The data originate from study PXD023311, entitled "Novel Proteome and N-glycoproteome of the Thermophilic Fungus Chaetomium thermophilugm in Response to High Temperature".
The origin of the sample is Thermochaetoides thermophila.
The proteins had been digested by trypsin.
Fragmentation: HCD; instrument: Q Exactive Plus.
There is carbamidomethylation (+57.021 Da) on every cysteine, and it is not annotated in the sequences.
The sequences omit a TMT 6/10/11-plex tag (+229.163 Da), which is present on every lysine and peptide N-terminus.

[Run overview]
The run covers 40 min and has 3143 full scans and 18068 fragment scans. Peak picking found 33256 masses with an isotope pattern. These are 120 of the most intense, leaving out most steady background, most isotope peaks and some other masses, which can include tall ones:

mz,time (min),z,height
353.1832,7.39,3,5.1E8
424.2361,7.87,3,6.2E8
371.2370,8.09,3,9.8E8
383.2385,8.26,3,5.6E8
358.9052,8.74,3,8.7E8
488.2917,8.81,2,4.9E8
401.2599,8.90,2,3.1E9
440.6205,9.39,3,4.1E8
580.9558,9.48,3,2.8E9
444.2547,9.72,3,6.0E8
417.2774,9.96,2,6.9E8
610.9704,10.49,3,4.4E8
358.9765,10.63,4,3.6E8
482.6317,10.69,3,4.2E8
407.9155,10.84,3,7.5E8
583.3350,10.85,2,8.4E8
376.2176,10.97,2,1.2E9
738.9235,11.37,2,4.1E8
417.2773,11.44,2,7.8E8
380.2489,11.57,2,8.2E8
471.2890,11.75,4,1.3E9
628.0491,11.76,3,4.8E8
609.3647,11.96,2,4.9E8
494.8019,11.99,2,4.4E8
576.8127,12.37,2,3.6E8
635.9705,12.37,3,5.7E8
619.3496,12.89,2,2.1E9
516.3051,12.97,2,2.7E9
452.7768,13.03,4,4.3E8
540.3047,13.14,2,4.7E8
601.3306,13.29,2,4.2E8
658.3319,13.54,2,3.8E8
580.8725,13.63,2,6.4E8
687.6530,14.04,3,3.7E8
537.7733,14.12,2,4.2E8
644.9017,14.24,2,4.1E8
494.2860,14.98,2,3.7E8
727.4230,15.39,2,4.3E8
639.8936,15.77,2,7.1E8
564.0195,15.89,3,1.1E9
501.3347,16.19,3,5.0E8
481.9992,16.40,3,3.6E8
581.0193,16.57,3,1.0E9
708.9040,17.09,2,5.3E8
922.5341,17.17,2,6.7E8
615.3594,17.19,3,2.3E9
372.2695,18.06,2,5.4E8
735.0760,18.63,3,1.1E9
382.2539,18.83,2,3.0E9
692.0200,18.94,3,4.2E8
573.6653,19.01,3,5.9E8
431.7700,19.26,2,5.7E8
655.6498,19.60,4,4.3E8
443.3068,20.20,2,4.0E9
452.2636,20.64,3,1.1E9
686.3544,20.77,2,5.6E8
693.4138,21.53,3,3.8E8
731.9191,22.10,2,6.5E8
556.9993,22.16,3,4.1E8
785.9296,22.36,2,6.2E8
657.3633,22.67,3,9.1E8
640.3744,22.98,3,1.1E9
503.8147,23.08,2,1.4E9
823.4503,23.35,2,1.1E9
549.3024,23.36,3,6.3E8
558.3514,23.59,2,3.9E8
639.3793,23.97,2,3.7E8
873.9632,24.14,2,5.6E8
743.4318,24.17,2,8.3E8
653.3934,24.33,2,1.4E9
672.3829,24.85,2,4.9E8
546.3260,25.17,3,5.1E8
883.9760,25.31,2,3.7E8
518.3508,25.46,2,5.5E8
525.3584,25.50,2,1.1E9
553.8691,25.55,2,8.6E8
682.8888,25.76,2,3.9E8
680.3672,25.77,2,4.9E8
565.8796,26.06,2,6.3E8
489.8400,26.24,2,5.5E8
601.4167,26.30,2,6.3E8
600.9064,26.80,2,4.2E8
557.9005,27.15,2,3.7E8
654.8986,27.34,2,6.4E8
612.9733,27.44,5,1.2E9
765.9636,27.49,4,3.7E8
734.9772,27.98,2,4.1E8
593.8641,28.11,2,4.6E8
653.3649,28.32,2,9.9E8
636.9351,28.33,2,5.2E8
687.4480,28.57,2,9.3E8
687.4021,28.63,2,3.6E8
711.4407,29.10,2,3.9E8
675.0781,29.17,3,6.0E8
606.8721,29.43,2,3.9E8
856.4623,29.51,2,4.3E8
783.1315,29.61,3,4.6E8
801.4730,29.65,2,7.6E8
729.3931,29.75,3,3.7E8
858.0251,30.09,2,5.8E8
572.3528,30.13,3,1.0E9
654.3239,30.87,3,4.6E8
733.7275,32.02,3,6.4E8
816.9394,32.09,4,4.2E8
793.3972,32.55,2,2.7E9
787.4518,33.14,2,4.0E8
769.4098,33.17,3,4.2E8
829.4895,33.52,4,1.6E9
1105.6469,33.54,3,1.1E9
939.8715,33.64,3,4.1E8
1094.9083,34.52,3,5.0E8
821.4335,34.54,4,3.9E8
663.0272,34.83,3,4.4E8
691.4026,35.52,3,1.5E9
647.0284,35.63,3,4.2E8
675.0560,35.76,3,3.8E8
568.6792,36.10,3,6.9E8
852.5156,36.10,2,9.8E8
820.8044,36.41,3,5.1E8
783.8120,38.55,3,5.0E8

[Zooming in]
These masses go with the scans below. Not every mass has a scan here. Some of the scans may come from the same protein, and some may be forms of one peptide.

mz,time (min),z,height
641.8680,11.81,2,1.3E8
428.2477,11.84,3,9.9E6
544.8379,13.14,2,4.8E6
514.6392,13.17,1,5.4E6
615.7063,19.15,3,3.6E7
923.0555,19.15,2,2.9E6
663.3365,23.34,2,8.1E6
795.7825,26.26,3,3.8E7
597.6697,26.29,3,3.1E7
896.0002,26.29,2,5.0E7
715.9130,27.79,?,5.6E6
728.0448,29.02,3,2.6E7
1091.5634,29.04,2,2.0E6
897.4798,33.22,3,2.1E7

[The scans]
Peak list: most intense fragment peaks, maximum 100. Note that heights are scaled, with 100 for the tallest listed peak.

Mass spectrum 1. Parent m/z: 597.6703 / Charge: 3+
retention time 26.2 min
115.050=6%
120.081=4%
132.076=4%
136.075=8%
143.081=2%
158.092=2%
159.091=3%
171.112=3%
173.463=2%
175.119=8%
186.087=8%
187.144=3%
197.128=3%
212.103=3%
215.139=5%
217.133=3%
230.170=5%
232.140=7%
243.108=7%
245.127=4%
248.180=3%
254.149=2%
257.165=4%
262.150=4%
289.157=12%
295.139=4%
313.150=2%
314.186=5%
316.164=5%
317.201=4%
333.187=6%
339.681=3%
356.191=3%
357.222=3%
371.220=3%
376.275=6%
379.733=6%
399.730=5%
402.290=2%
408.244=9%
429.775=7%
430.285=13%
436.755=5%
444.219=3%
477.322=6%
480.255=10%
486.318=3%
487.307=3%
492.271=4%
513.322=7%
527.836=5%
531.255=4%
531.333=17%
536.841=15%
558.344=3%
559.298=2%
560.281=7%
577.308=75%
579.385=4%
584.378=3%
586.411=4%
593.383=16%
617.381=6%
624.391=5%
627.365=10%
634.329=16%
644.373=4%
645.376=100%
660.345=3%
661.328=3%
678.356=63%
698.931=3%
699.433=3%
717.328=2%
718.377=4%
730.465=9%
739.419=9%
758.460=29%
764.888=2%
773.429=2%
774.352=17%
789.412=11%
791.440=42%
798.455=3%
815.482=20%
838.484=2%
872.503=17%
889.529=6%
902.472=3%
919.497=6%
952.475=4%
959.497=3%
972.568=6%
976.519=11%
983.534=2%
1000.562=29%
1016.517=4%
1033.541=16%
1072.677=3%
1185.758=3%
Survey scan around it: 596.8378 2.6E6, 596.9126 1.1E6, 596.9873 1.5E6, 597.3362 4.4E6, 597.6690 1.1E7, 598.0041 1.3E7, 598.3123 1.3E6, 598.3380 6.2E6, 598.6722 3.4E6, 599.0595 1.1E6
Explained peaks: {"175.119": "y1 +R", "262.150": "y2 +S", "333.187": "y3 +A", "480.255": "y4 +F", "577.308": "y5 +P", "289.157": "y5++", "678.356": "y6 +T", "339.681": "y6++", "791.440": "y7 +I", "919.497": "y8 +Q", "976.519": "y9 +G", "1033.541": "y10 +G", "492.271": "y14+++", "317.201": "b1 +S", "430.285": "b2 +L", "531.333": "b3 +T", "645.376": "b4 +N", "758.460": "b5 +L", "815.482": "b6 +G", "872.503": "b7 +G", "1000.562": "b8 +Q", "158.092": "y1-NH3", "245.127": "y2-NH3", "316.164": "y3-NH3", "559.298": "y5-H2O", "560.281": "y5-NH3", "660.345": "y6-H2O", "661.328": "y6-NH3", "773.429": "y7-H2O", "902.472": "y8-NH3", "959.497": "y9-NH3", "1016.517": "y10-NH3", "513.322": "b3-H2O", "627.365": "b4-H2O", "798.455": "b6-NH3", "983.534": "b8-NH3", "402.290": "a2", "617.381": "a4", "730.465": "a5", "972.568": "a8", "115.050": "internal-GG", "171.112": "internal-LG", "186.087": "internal-GQ", "187.144": "internal-LT-CO", "197.128": "internal-LT-H2O", "215.139": "internal-LT", "243.108": "internal-GGQ", "356.191": "internal-LGGQ", "120.081": "immonium F", "230.170": "whole tag"}
Assignment: SLTNLGGQITPFASR (prob. 99%)

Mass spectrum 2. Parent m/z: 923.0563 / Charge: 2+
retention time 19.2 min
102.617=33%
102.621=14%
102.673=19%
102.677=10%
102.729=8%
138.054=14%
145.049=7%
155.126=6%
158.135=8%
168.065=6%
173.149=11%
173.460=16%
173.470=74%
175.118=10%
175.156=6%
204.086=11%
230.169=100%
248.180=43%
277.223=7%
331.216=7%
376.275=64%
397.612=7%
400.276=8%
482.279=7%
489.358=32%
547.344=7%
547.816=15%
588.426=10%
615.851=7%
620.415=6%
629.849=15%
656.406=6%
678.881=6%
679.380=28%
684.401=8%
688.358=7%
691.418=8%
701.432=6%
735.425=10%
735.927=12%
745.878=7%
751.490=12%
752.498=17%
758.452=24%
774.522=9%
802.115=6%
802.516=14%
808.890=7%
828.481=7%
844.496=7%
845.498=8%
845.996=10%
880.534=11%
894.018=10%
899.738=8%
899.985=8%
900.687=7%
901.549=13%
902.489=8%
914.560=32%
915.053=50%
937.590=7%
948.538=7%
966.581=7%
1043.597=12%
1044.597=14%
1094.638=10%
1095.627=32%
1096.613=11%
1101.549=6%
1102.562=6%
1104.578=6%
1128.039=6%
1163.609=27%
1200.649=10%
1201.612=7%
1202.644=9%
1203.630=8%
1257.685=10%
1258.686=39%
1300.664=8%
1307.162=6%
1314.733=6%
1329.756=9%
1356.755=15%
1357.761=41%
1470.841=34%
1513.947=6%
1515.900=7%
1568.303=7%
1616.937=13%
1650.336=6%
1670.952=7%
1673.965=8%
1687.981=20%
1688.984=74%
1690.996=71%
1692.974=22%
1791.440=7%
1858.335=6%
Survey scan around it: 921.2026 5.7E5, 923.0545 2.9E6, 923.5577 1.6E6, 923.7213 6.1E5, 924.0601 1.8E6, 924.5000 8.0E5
Explained peaks: {"376.275": "y1 +K", "489.358": "y2 +I", "588.426": "y3 +V", "751.490": "y4 +Y", "880.534": "y5 +E", "1043.597": "y6 +Y", "331.216": "b1 +T", "802.516": "b3 +NK", "547.816": "b5++ +YE", "1257.685": "b6 +Y", "1356.755": "b7 +V", "678.881": "b7++", "735.425": "b8++ +I", "774.522": "a3", "230.169": "whole tag", "735.927": "b8++ isotope", "1044.597": "y6 isotope"}
Assignment: TNKYEYVIK (prob. 99%)

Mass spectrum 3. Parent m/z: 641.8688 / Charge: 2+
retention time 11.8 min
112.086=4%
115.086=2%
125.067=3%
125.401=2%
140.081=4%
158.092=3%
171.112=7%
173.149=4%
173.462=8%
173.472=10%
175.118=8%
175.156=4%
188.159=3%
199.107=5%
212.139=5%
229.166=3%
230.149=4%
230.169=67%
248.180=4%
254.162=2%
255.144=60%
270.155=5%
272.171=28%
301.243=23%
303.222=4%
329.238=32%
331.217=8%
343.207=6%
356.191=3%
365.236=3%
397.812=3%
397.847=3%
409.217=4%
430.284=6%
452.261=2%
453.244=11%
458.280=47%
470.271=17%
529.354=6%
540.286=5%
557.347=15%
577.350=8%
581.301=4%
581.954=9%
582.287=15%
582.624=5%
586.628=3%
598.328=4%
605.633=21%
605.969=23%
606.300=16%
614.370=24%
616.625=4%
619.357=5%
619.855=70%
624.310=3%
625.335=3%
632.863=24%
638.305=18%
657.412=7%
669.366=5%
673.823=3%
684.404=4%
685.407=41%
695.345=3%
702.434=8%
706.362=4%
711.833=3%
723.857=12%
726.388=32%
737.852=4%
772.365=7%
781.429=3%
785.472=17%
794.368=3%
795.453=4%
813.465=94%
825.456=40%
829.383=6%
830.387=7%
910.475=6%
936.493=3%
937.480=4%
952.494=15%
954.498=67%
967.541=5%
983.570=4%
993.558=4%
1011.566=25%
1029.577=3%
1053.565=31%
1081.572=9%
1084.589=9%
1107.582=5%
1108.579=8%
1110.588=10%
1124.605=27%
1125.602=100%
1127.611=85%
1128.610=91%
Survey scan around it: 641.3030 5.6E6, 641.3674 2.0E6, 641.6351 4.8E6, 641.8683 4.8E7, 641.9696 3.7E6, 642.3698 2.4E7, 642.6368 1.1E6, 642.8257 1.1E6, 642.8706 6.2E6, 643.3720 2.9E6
Explained peaks: {"175.118": "y1 +R", "272.171": "y2 +P", "470.271": "y4 +PT", "598.328": "y5 +Q", "669.366": "y6 +A", "726.388": "y7 +G", "825.456": "y8 +V", "954.498": "y9 +E", "329.238": "b1 +V", "458.280": "b2 +E", "557.347": "b3 +V", "614.370": "b4 +G", "685.407": "b5 +A", "813.465": "b6 +Q", "1011.566": "b8 +PT", "158.092": "y1-NH3", "254.162": "y2-H2O", "255.144": "y2-NH3", "356.191": "y3-NH3", "452.261": "y4-H2O", "453.244": "y4-NH3", "581.301": "y5-NH3", "936.493": "y9-H2O", "937.480": "y9-NH3", "795.453": "b6-H2O", "993.558": "b8-H2O", "301.243": "a1", "430.284": "a2", "529.354": "a3", "657.412": "a5", "785.472": "a6", "983.570": "a8", "632.863": "precursor-H2O++", "171.112": "internal-PT-CO", "199.107": "internal-PT", "112.086": "immonium R-NH3", "230.169": "whole tag"}
Assignment: VEVGAQPTPR (prob. 99%)

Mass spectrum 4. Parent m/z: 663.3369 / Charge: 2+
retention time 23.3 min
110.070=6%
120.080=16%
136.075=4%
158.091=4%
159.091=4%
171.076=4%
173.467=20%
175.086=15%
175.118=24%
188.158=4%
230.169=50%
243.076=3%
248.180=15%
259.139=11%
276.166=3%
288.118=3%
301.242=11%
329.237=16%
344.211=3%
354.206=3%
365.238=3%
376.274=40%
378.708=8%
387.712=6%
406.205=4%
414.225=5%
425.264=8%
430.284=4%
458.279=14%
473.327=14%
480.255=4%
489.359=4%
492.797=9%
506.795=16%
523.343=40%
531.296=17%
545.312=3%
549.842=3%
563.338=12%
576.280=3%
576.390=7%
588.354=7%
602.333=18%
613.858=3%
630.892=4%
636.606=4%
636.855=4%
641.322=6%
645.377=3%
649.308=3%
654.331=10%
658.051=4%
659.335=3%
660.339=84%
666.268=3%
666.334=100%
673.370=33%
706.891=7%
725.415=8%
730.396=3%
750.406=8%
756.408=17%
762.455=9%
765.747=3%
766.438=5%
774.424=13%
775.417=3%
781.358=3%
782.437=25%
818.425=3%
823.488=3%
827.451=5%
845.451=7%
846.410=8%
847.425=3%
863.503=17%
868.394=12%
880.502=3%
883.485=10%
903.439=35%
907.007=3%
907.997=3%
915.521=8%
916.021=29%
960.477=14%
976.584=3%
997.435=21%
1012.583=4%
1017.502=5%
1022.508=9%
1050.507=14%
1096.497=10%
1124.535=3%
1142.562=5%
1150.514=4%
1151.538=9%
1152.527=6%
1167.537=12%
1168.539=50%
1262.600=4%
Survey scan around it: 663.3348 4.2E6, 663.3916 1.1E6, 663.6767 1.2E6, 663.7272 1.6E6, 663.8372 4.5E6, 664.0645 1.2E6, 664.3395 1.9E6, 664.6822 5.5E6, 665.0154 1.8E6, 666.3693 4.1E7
Explained peaks: {"175.118": "y1 +R", "276.166": "y2 +T", "480.255": "y4 +GF", "666.334": "y5 +W", "781.358": "y6 +D", "868.394": "y7 +S", "997.435": "y8 +E", "329.237": "b1 +V", "458.279": "b2 +E", "545.312": "b3 +S", "660.339": "b4 +D", "846.410": "b5 +W", "903.439": "b6 +G", "1050.507": "b7 +F", "158.091": "y1-NH3", "259.139": "y2-NH3", "406.205": "y3-NH3", "649.308": "y5-NH3", "301.242": "a1", "430.284": "a2", "818.425": "a5", "1022.508": "a7", "654.331": "precursor-H2O++", "120.080": "immonium F", "159.091": "immonium W", "230.169": "whole tag"}
Assignment: VESDWGFTR (prob. 99%)

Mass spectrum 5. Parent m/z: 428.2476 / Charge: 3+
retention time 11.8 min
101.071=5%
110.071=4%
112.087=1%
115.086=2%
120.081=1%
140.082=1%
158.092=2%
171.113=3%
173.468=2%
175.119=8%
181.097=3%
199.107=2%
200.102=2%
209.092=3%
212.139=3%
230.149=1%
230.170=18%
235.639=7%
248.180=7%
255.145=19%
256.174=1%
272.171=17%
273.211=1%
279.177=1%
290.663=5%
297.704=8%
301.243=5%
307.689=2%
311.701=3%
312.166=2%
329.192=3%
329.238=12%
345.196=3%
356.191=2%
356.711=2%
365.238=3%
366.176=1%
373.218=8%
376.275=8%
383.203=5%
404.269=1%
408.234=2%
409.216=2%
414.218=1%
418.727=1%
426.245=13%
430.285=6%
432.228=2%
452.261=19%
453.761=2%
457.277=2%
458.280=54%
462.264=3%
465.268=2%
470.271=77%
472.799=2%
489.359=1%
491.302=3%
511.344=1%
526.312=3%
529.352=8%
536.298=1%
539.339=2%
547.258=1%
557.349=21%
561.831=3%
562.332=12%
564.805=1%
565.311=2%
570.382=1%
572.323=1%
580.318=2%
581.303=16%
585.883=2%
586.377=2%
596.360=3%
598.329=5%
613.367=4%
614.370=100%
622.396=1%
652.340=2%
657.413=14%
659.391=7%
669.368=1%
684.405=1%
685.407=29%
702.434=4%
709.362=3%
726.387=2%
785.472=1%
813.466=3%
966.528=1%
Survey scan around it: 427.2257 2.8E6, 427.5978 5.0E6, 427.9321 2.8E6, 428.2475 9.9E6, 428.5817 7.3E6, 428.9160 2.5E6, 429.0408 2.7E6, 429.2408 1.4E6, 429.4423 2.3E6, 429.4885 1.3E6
Same neutral mass as scan 3, at another charge and at about the same time. Recurring here: that scan's b5, b6, y1, y2, y4, y5, y6 and y7.
Explained peaks: {"175.119": "y1 +R", "272.171": "y2 +P", "373.218": "y3 +T", "470.271": "y4 +P", "235.639": "y4++", "598.329": "y5 +Q", "669.368": "y6 +A", "726.387": "y7 +G", "329.238": "b1 +V", "458.280": "b2 +E", "557.349": "b3 +V", "614.370": "b4 +G", "685.407": "b5 +A", "813.466": "b6 +Q", "158.092": "y1-NH3", "255.145": "y2-NH3", "356.191": "y3-NH3", "452.261": "y4-H2O", "580.318": "y5-H2O", "581.303": "y5-NH3", "290.663": "y5-H2O++", "652.340": "y6-NH3", "709.362": "y7-NH3", "539.339": "b3-H2O", "596.360": "b4-H2O", "301.243": "a1", "430.285": "a2", "529.352": "a3", "586.377": "a4", "657.413": "a5", "785.472": "a6", "171.113": "internal-PT-CO", "181.097": "internal-PT-H2O", "199.107": "internal-PT", "200.102": "internal-AQ", "101.071": "immonium Q", "112.087": "immonium R-NH3", "230.170": "whole tag"}
Assignment: VEVGAQPTPR (prob. 99%)

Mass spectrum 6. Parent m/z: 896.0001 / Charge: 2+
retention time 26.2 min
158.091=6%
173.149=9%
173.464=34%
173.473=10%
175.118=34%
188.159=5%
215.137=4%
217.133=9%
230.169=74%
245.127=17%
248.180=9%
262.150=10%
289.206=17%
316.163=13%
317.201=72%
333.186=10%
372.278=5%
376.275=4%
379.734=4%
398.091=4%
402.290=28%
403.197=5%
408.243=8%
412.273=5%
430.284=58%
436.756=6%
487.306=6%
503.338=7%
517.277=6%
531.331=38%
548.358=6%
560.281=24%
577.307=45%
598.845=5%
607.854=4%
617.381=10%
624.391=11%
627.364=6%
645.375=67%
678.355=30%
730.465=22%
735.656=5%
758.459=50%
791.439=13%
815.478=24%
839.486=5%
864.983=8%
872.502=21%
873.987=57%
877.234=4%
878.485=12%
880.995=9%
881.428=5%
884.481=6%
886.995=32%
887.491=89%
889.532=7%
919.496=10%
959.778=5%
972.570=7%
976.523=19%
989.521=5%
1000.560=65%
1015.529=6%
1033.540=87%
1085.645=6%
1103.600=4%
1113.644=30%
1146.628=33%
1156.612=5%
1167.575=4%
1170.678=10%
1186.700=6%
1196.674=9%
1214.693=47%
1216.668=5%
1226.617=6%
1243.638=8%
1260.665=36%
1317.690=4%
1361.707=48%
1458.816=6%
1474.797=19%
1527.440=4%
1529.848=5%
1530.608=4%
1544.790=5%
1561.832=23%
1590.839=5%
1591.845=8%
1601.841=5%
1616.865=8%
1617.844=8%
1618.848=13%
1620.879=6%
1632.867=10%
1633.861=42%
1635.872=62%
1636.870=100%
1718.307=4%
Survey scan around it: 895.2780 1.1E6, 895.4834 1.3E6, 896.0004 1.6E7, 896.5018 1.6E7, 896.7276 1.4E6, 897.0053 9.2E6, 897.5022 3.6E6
Same neutral mass as scan 1, at another charge and at about the same time. Shared peaks include that scan's y2, y3, y5, y6, y7, y8, y9 and y10.
Explained peaks: {"175.118": "y1 +R", "262.150": "y2 +S", "333.186": "y3 +A", "577.307": "y5 +PF", "678.355": "y6 +T", "791.439": "y7 +I", "919.496": "y8 +Q", "976.523": "y9 +G", "1033.540": "y10 +G", "517.277": "y10++", "1146.628": "y11 +L", "1260.665": "y12 +N", "1361.707": "y13 +T", "1474.797": "y14 +L", "317.201": "b1 +S", "430.284": "b2 +L", "531.331": "b3 +T", "645.375": "b4 +N", "758.459": "b5 +L", "815.478": "b6 +G", "872.502": "b7 +G", "1000.560": "b8 +Q", "1113.644": "b9 +I", "1214.693": "b10 +T", "1458.816": "b12 +PF", "1529.848": "b13 +A", "158.091": "y1-NH3", "245.127": "y2-NH3", "316.163": "y3-NH3", "560.281": "y5-NH3", "1015.529": "y10-H2O", "1243.638": "y12-NH3", "412.273": "b2-H2O", "627.364": "b4-H2O", "1196.674": "b10-H2O", "289.206": "a1", "402.290": "a2", "503.338": "a3", "617.381": "a4", "730.465": "a5", "972.570": "a8", "1085.645": "a9", "1186.700": "a10", "886.995": "precursor-H2O++", "887.491": "precursor-NH3++", "215.137": "internal-LT", "403.197": "internal-PFAS", "230.169": "whole tag"}
Assignment: SLTNLGGQITPFASR (prob. 99%)

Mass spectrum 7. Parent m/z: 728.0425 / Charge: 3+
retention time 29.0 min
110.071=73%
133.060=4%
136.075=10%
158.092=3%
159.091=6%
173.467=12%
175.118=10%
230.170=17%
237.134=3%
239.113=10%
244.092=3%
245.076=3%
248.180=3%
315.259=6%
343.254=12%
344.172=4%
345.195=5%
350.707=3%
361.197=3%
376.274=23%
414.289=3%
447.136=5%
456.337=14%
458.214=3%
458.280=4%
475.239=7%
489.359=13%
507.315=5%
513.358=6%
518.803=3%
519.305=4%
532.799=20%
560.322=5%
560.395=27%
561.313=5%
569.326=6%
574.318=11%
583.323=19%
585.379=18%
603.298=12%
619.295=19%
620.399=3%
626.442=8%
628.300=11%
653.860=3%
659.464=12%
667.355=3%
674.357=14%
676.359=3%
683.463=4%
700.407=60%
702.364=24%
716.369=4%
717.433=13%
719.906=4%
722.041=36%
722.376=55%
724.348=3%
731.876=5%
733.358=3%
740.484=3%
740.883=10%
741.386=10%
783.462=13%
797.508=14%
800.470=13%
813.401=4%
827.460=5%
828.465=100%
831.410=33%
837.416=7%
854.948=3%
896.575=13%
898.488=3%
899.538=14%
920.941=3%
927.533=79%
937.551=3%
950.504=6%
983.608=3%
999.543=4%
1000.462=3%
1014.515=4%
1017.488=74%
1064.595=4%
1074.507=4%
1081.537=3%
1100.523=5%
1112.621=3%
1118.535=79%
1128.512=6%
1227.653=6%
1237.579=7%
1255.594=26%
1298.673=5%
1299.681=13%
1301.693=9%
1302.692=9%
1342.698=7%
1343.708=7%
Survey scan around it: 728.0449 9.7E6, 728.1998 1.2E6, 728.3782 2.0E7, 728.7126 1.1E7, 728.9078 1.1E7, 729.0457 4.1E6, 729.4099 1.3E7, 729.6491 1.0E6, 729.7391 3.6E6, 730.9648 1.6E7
Explained peaks: {"175.118": "y1 +R", "361.197": "y2 +W", "475.239": "y3 +N", "603.298": "y4 +Q", "702.364": "y5 +V", "831.410": "y6 +E", "1017.488": "y7 +W", "1118.535": "y8 +T", "1255.594": "y9 +H", "628.300": "y9++", "343.254": "b1 +I", "456.337": "b2 +L", "585.379": "b3 +E", "700.407": "b4 +D", "828.465": "b5 +Q", "927.533": "b6 +V", "1064.595": "b7 +H", "532.799": "b7++", "583.323": "b8++ +T", "676.359": "b9++ +W", "740.883": "b10++ +E", "158.092": "y1-NH3", "344.172": "y2-NH3", "458.214": "y3-NH3", "813.401": "y6-H2O", "1000.462": "y7-NH3", "1100.523": "y8-H2O", "1237.579": "y9-H2O", "619.295": "y9-H2O++", "574.318": "b8-H2O++", "667.355": "b9-H2O++", "731.876": "b10-H2O++", "315.259": "a1", "800.470": "a5", "899.538": "a6", "722.041": "precursor-H2O+++", "722.376": "precursor-NH3+++", "237.134": "internal-VH", "239.113": "internal-HT", "244.092": "internal-DQ", "245.076": "internal-ED", "110.071": "immonium H", "159.091": "immonium W", "230.170": "whole tag", "741.386": "b10++ isotope"}
Assignment: ILEDQVHTWEVQNWR (prob. 99%)

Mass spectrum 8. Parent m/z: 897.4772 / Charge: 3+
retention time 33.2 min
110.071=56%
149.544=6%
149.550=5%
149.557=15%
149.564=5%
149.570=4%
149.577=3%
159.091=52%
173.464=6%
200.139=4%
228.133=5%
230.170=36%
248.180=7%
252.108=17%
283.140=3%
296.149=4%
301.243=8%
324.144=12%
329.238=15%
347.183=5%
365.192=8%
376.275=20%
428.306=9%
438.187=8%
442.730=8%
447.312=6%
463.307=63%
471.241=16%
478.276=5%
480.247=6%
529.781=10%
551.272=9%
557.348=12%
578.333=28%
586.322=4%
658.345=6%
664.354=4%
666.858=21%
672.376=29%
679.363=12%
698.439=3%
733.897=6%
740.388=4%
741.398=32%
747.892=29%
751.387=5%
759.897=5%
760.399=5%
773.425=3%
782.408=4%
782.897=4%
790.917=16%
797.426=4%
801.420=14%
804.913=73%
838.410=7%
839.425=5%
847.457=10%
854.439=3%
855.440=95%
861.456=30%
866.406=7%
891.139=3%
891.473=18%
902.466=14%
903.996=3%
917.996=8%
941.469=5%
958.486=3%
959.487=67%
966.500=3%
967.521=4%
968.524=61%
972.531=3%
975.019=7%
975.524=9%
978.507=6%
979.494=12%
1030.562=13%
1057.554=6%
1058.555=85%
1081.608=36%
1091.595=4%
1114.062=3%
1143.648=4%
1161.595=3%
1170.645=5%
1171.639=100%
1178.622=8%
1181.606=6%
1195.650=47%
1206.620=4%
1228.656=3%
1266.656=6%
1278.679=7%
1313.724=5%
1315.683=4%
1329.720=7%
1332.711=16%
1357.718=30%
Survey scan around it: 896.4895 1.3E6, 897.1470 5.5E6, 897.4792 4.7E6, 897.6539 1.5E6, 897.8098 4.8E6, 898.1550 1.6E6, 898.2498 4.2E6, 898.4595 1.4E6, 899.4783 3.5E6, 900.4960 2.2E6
Explained peaks: {"376.275": "y1 +K", "463.307": "y2 +S", "578.333": "y3 +D", "741.398": "y4 +Y", "855.440": "y5 +N", "968.524": "y6 +I", "1081.608": "y7 +L", "1195.650": "y8 +N", "1332.711": "y9 +H", "666.858": "y9++", "759.897": "y10++ +W", "329.238": "b1 +V", "428.306": "b2 +V", "557.348": "b3 +E", "672.376": "b4 +D", "801.420": "b5 +E", "902.466": "b6 +T", "959.487": "b7 +G", "1058.555": "b8 +V", "1171.639": "b9 +L", "1357.718": "b10 +W", "747.892": "b11++ +H", "804.913": "b12++ +N", "861.456": "b13++ +L", "917.996": "b14++ +I", "975.019": "b15++ +N", "1114.062": "b17++ +YD", "838.410": "y5-NH3", "1178.622": "y8-NH3", "1315.683": "y9-NH3", "658.345": "y9-NH3++", "751.387": "y10-NH3++", "941.469": "b7-H2O", "966.500": "b15-NH3++", "301.243": "a1", "773.425": "a5", "1030.562": "a8", "1143.648": "a9", "1329.720": "a10", "891.139": "precursor-H2O+++", "891.473": "precursor-NH3+++", "200.139": "internal-NL-CO", "228.133": "internal-NL", "252.108": "internal-HN", "296.149": "internal-WH-CO", "324.144": "internal-WH", "365.192": "internal-HNL", "438.187": "internal-WHN", "478.276": "internal-HNLI", "551.272": "internal-LWHN", "110.071": "immonium H", "159.091": "immonium W", "230.170": "whole tag", "760.399": "y10++ isotope", "975.524": "b15++ isotope"}
Assignment: VVEDETGVLWHNLINYDSK isolated at M+1 (prob. 99%)

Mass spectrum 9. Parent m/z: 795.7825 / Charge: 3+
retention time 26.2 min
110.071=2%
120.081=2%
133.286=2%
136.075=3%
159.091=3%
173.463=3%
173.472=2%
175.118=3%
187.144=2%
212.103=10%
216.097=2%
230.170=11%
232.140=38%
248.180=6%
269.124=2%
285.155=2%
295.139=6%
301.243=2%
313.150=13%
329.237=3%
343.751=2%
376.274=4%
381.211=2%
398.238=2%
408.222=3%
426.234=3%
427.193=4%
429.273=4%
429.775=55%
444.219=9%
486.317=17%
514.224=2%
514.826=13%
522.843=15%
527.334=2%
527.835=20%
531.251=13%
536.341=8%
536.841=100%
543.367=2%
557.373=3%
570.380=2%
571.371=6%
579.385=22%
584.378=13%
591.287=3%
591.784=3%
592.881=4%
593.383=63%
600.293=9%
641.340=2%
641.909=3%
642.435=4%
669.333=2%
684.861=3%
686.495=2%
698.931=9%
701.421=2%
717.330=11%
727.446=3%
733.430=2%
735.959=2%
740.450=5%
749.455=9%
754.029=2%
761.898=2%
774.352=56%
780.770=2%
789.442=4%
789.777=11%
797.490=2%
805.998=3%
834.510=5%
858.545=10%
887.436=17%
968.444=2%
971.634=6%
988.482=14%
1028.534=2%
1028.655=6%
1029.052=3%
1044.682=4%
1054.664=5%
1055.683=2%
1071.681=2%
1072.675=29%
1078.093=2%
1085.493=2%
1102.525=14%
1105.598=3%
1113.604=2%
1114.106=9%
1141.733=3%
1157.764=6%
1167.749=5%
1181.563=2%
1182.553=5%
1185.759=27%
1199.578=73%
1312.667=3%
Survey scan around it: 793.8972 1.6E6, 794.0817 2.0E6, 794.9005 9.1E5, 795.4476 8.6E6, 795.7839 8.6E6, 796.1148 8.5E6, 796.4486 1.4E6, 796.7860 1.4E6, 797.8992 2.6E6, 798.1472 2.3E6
Explained peaks: {"175.118": "y1 +R", "232.140": "y2 +G", "444.219": "y4 +PD", "531.251": "y5 +S", "717.330": "y6 +W", "774.352": "y7 +G", "887.436": "y8 +I", "988.482": "y9 +T", "1102.525": "y10 +N", "1199.578": "y11 +P", "600.293": "y11++", "1312.667": "y12 +I", "329.237": "b1 +V", "686.495": "b2 +K", "343.751": "b2++", "858.545": "b4 +GD", "429.775": "b4++", "971.634": "b5 +L", "486.317": "b5++", "1072.675": "b6 +T", "536.841": "b6++", "1185.759": "b7 +I", "593.383": "b7++", "641.909": "b8++ +P", "698.931": "b9++ +N", "749.455": "b10++ +T", "805.998": "b11++ +I", "834.510": "b12++ +G", "427.193": "y4-NH3", "514.224": "y5-NH3", "1085.493": "y10-NH3", "1181.563": "y11-H2O", "1182.553": "y11-NH3", "591.287": "y11-H2O++", "591.784": "y11-NH3++", "1054.664": "b6-H2O", "527.835": "b6-H2O++", "1167.749": "b7-H2O", "584.378": "b7-H2O++", "740.450": "b10-H2O++", "797.490": "b11-NH3++", "301.243": "a1", "1044.682": "a6", "1157.764": "a7", "789.442": "precursor-H2O+++", "789.777": "precursor-NH3+++", "212.103": "internal-PN", "216.097": "internal-NT", "295.139": "internal-PNT-H2O", "313.150": "internal-PNT", "426.234": "internal-TIPN", "669.333": "internal-PNTIGW", "159.091": "immonium W", "230.170": "whole tag"}
Assignment: VKGDLTIPNTIGWSPDGR isolated at M+1 (prob. 99%)

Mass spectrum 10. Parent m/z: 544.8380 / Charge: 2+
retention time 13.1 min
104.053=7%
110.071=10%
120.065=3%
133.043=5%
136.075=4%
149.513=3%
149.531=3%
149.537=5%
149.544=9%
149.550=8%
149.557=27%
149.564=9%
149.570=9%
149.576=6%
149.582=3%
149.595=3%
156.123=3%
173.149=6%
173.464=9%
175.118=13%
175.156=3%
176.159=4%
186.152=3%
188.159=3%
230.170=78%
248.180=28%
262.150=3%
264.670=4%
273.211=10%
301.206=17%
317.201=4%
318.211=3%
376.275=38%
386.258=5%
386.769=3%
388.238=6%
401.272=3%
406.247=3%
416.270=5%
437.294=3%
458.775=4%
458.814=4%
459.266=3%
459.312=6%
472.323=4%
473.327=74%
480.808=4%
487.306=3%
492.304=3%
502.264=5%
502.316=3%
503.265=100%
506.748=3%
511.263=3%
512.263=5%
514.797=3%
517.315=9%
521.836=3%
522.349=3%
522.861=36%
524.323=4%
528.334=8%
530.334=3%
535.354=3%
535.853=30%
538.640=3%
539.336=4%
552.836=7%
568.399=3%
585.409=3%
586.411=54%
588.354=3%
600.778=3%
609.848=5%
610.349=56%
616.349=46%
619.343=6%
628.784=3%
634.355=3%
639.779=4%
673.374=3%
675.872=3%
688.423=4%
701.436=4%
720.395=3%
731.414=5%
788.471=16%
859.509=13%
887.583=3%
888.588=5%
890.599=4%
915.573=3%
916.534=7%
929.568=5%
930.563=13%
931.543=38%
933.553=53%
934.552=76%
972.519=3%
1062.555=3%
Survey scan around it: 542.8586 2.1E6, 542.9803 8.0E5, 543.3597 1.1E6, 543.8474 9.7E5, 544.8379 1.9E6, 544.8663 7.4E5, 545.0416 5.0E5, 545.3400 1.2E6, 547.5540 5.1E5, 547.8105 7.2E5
Explained peaks: {"175.118": "y1 +R", "262.150": "y2 +S", "588.354": "y5 +RGL", "701.436": "y6 +L", "788.471": "y7 +S", "301.206": "b1 +A", "388.238": "b2 +S", "273.211": "a1", "473.327": "a3", "230.170": "whole tag"}
Assignment: ASLRGLSR (prob. 35%)

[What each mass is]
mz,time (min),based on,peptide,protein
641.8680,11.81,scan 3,VEVGAQPTPR,SMP-30/Gluconolactonase/LRE-like region domain-containing protein (G0S5C2)
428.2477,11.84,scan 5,VEVGAQPTPR,SMP-30/Gluconolactonase/LRE-like region domain-containing protein (G0S5C2)
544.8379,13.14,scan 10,ASLRGLSR (only a guess),-
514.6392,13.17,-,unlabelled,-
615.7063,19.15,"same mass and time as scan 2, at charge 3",TNKYEYVIK,SMP-30/Gluconolactonase/LRE-like region domain-containing protein (G0S5C2)
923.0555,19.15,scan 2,TNKYEYVIK,SMP-30/Gluconolactonase/LRE-like region domain-containing protein (G0S5C2)
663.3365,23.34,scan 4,VESDWGFTR,ubiquitinyl hydrolase 1 (G0SF90)
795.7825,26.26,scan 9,VKGDLTIPNTIGWSPDGR isolated at M+1,SMP-30/Gluconolactonase/LRE-like region domain-containing protein (G0S5C2)
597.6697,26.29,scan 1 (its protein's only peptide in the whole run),SLTNLGGQITPFASR,Putative golgi vesicle protein (G0S5H3) (rests on one peptide)
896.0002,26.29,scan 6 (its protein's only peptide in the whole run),SLTNLGGQITPFASR,Putative golgi vesicle protein (G0S5H3) (rests on one peptide)
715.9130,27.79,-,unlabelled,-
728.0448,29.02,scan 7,ILEDQVHTWEVQNWR,ubiquitinyl hydrolase 1 (G0SF90)
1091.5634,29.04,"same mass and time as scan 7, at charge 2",ILEDQVHTWEVQNWR,ubiquitinyl hydrolase 1 (G0SF90)
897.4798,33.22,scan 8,VVEDETGVLWHNLINYDSK isolated at M+1,ubiquitinyl hydrolase 1 (G0SF90)

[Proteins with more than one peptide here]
- Scans 2, 3, 5 and 9: 3 peptides of SMP-30/Gluconolactonase/LRE-like region domain-containing protein (CTHT_0024290, G0S5C2, Chaetomium thermophilum). These scans cover residues 97-105, 159-176 and 290-299 of its 304 residues.
- Scans 4, 7 and 8: 3 peptides of ubiquitinyl hydrolase 1 (CTHT_0061210, G0SF90, Chaetomium thermophilum). These scans cover residues 93-107, 188-196 and 229-247 of its 1195 residues.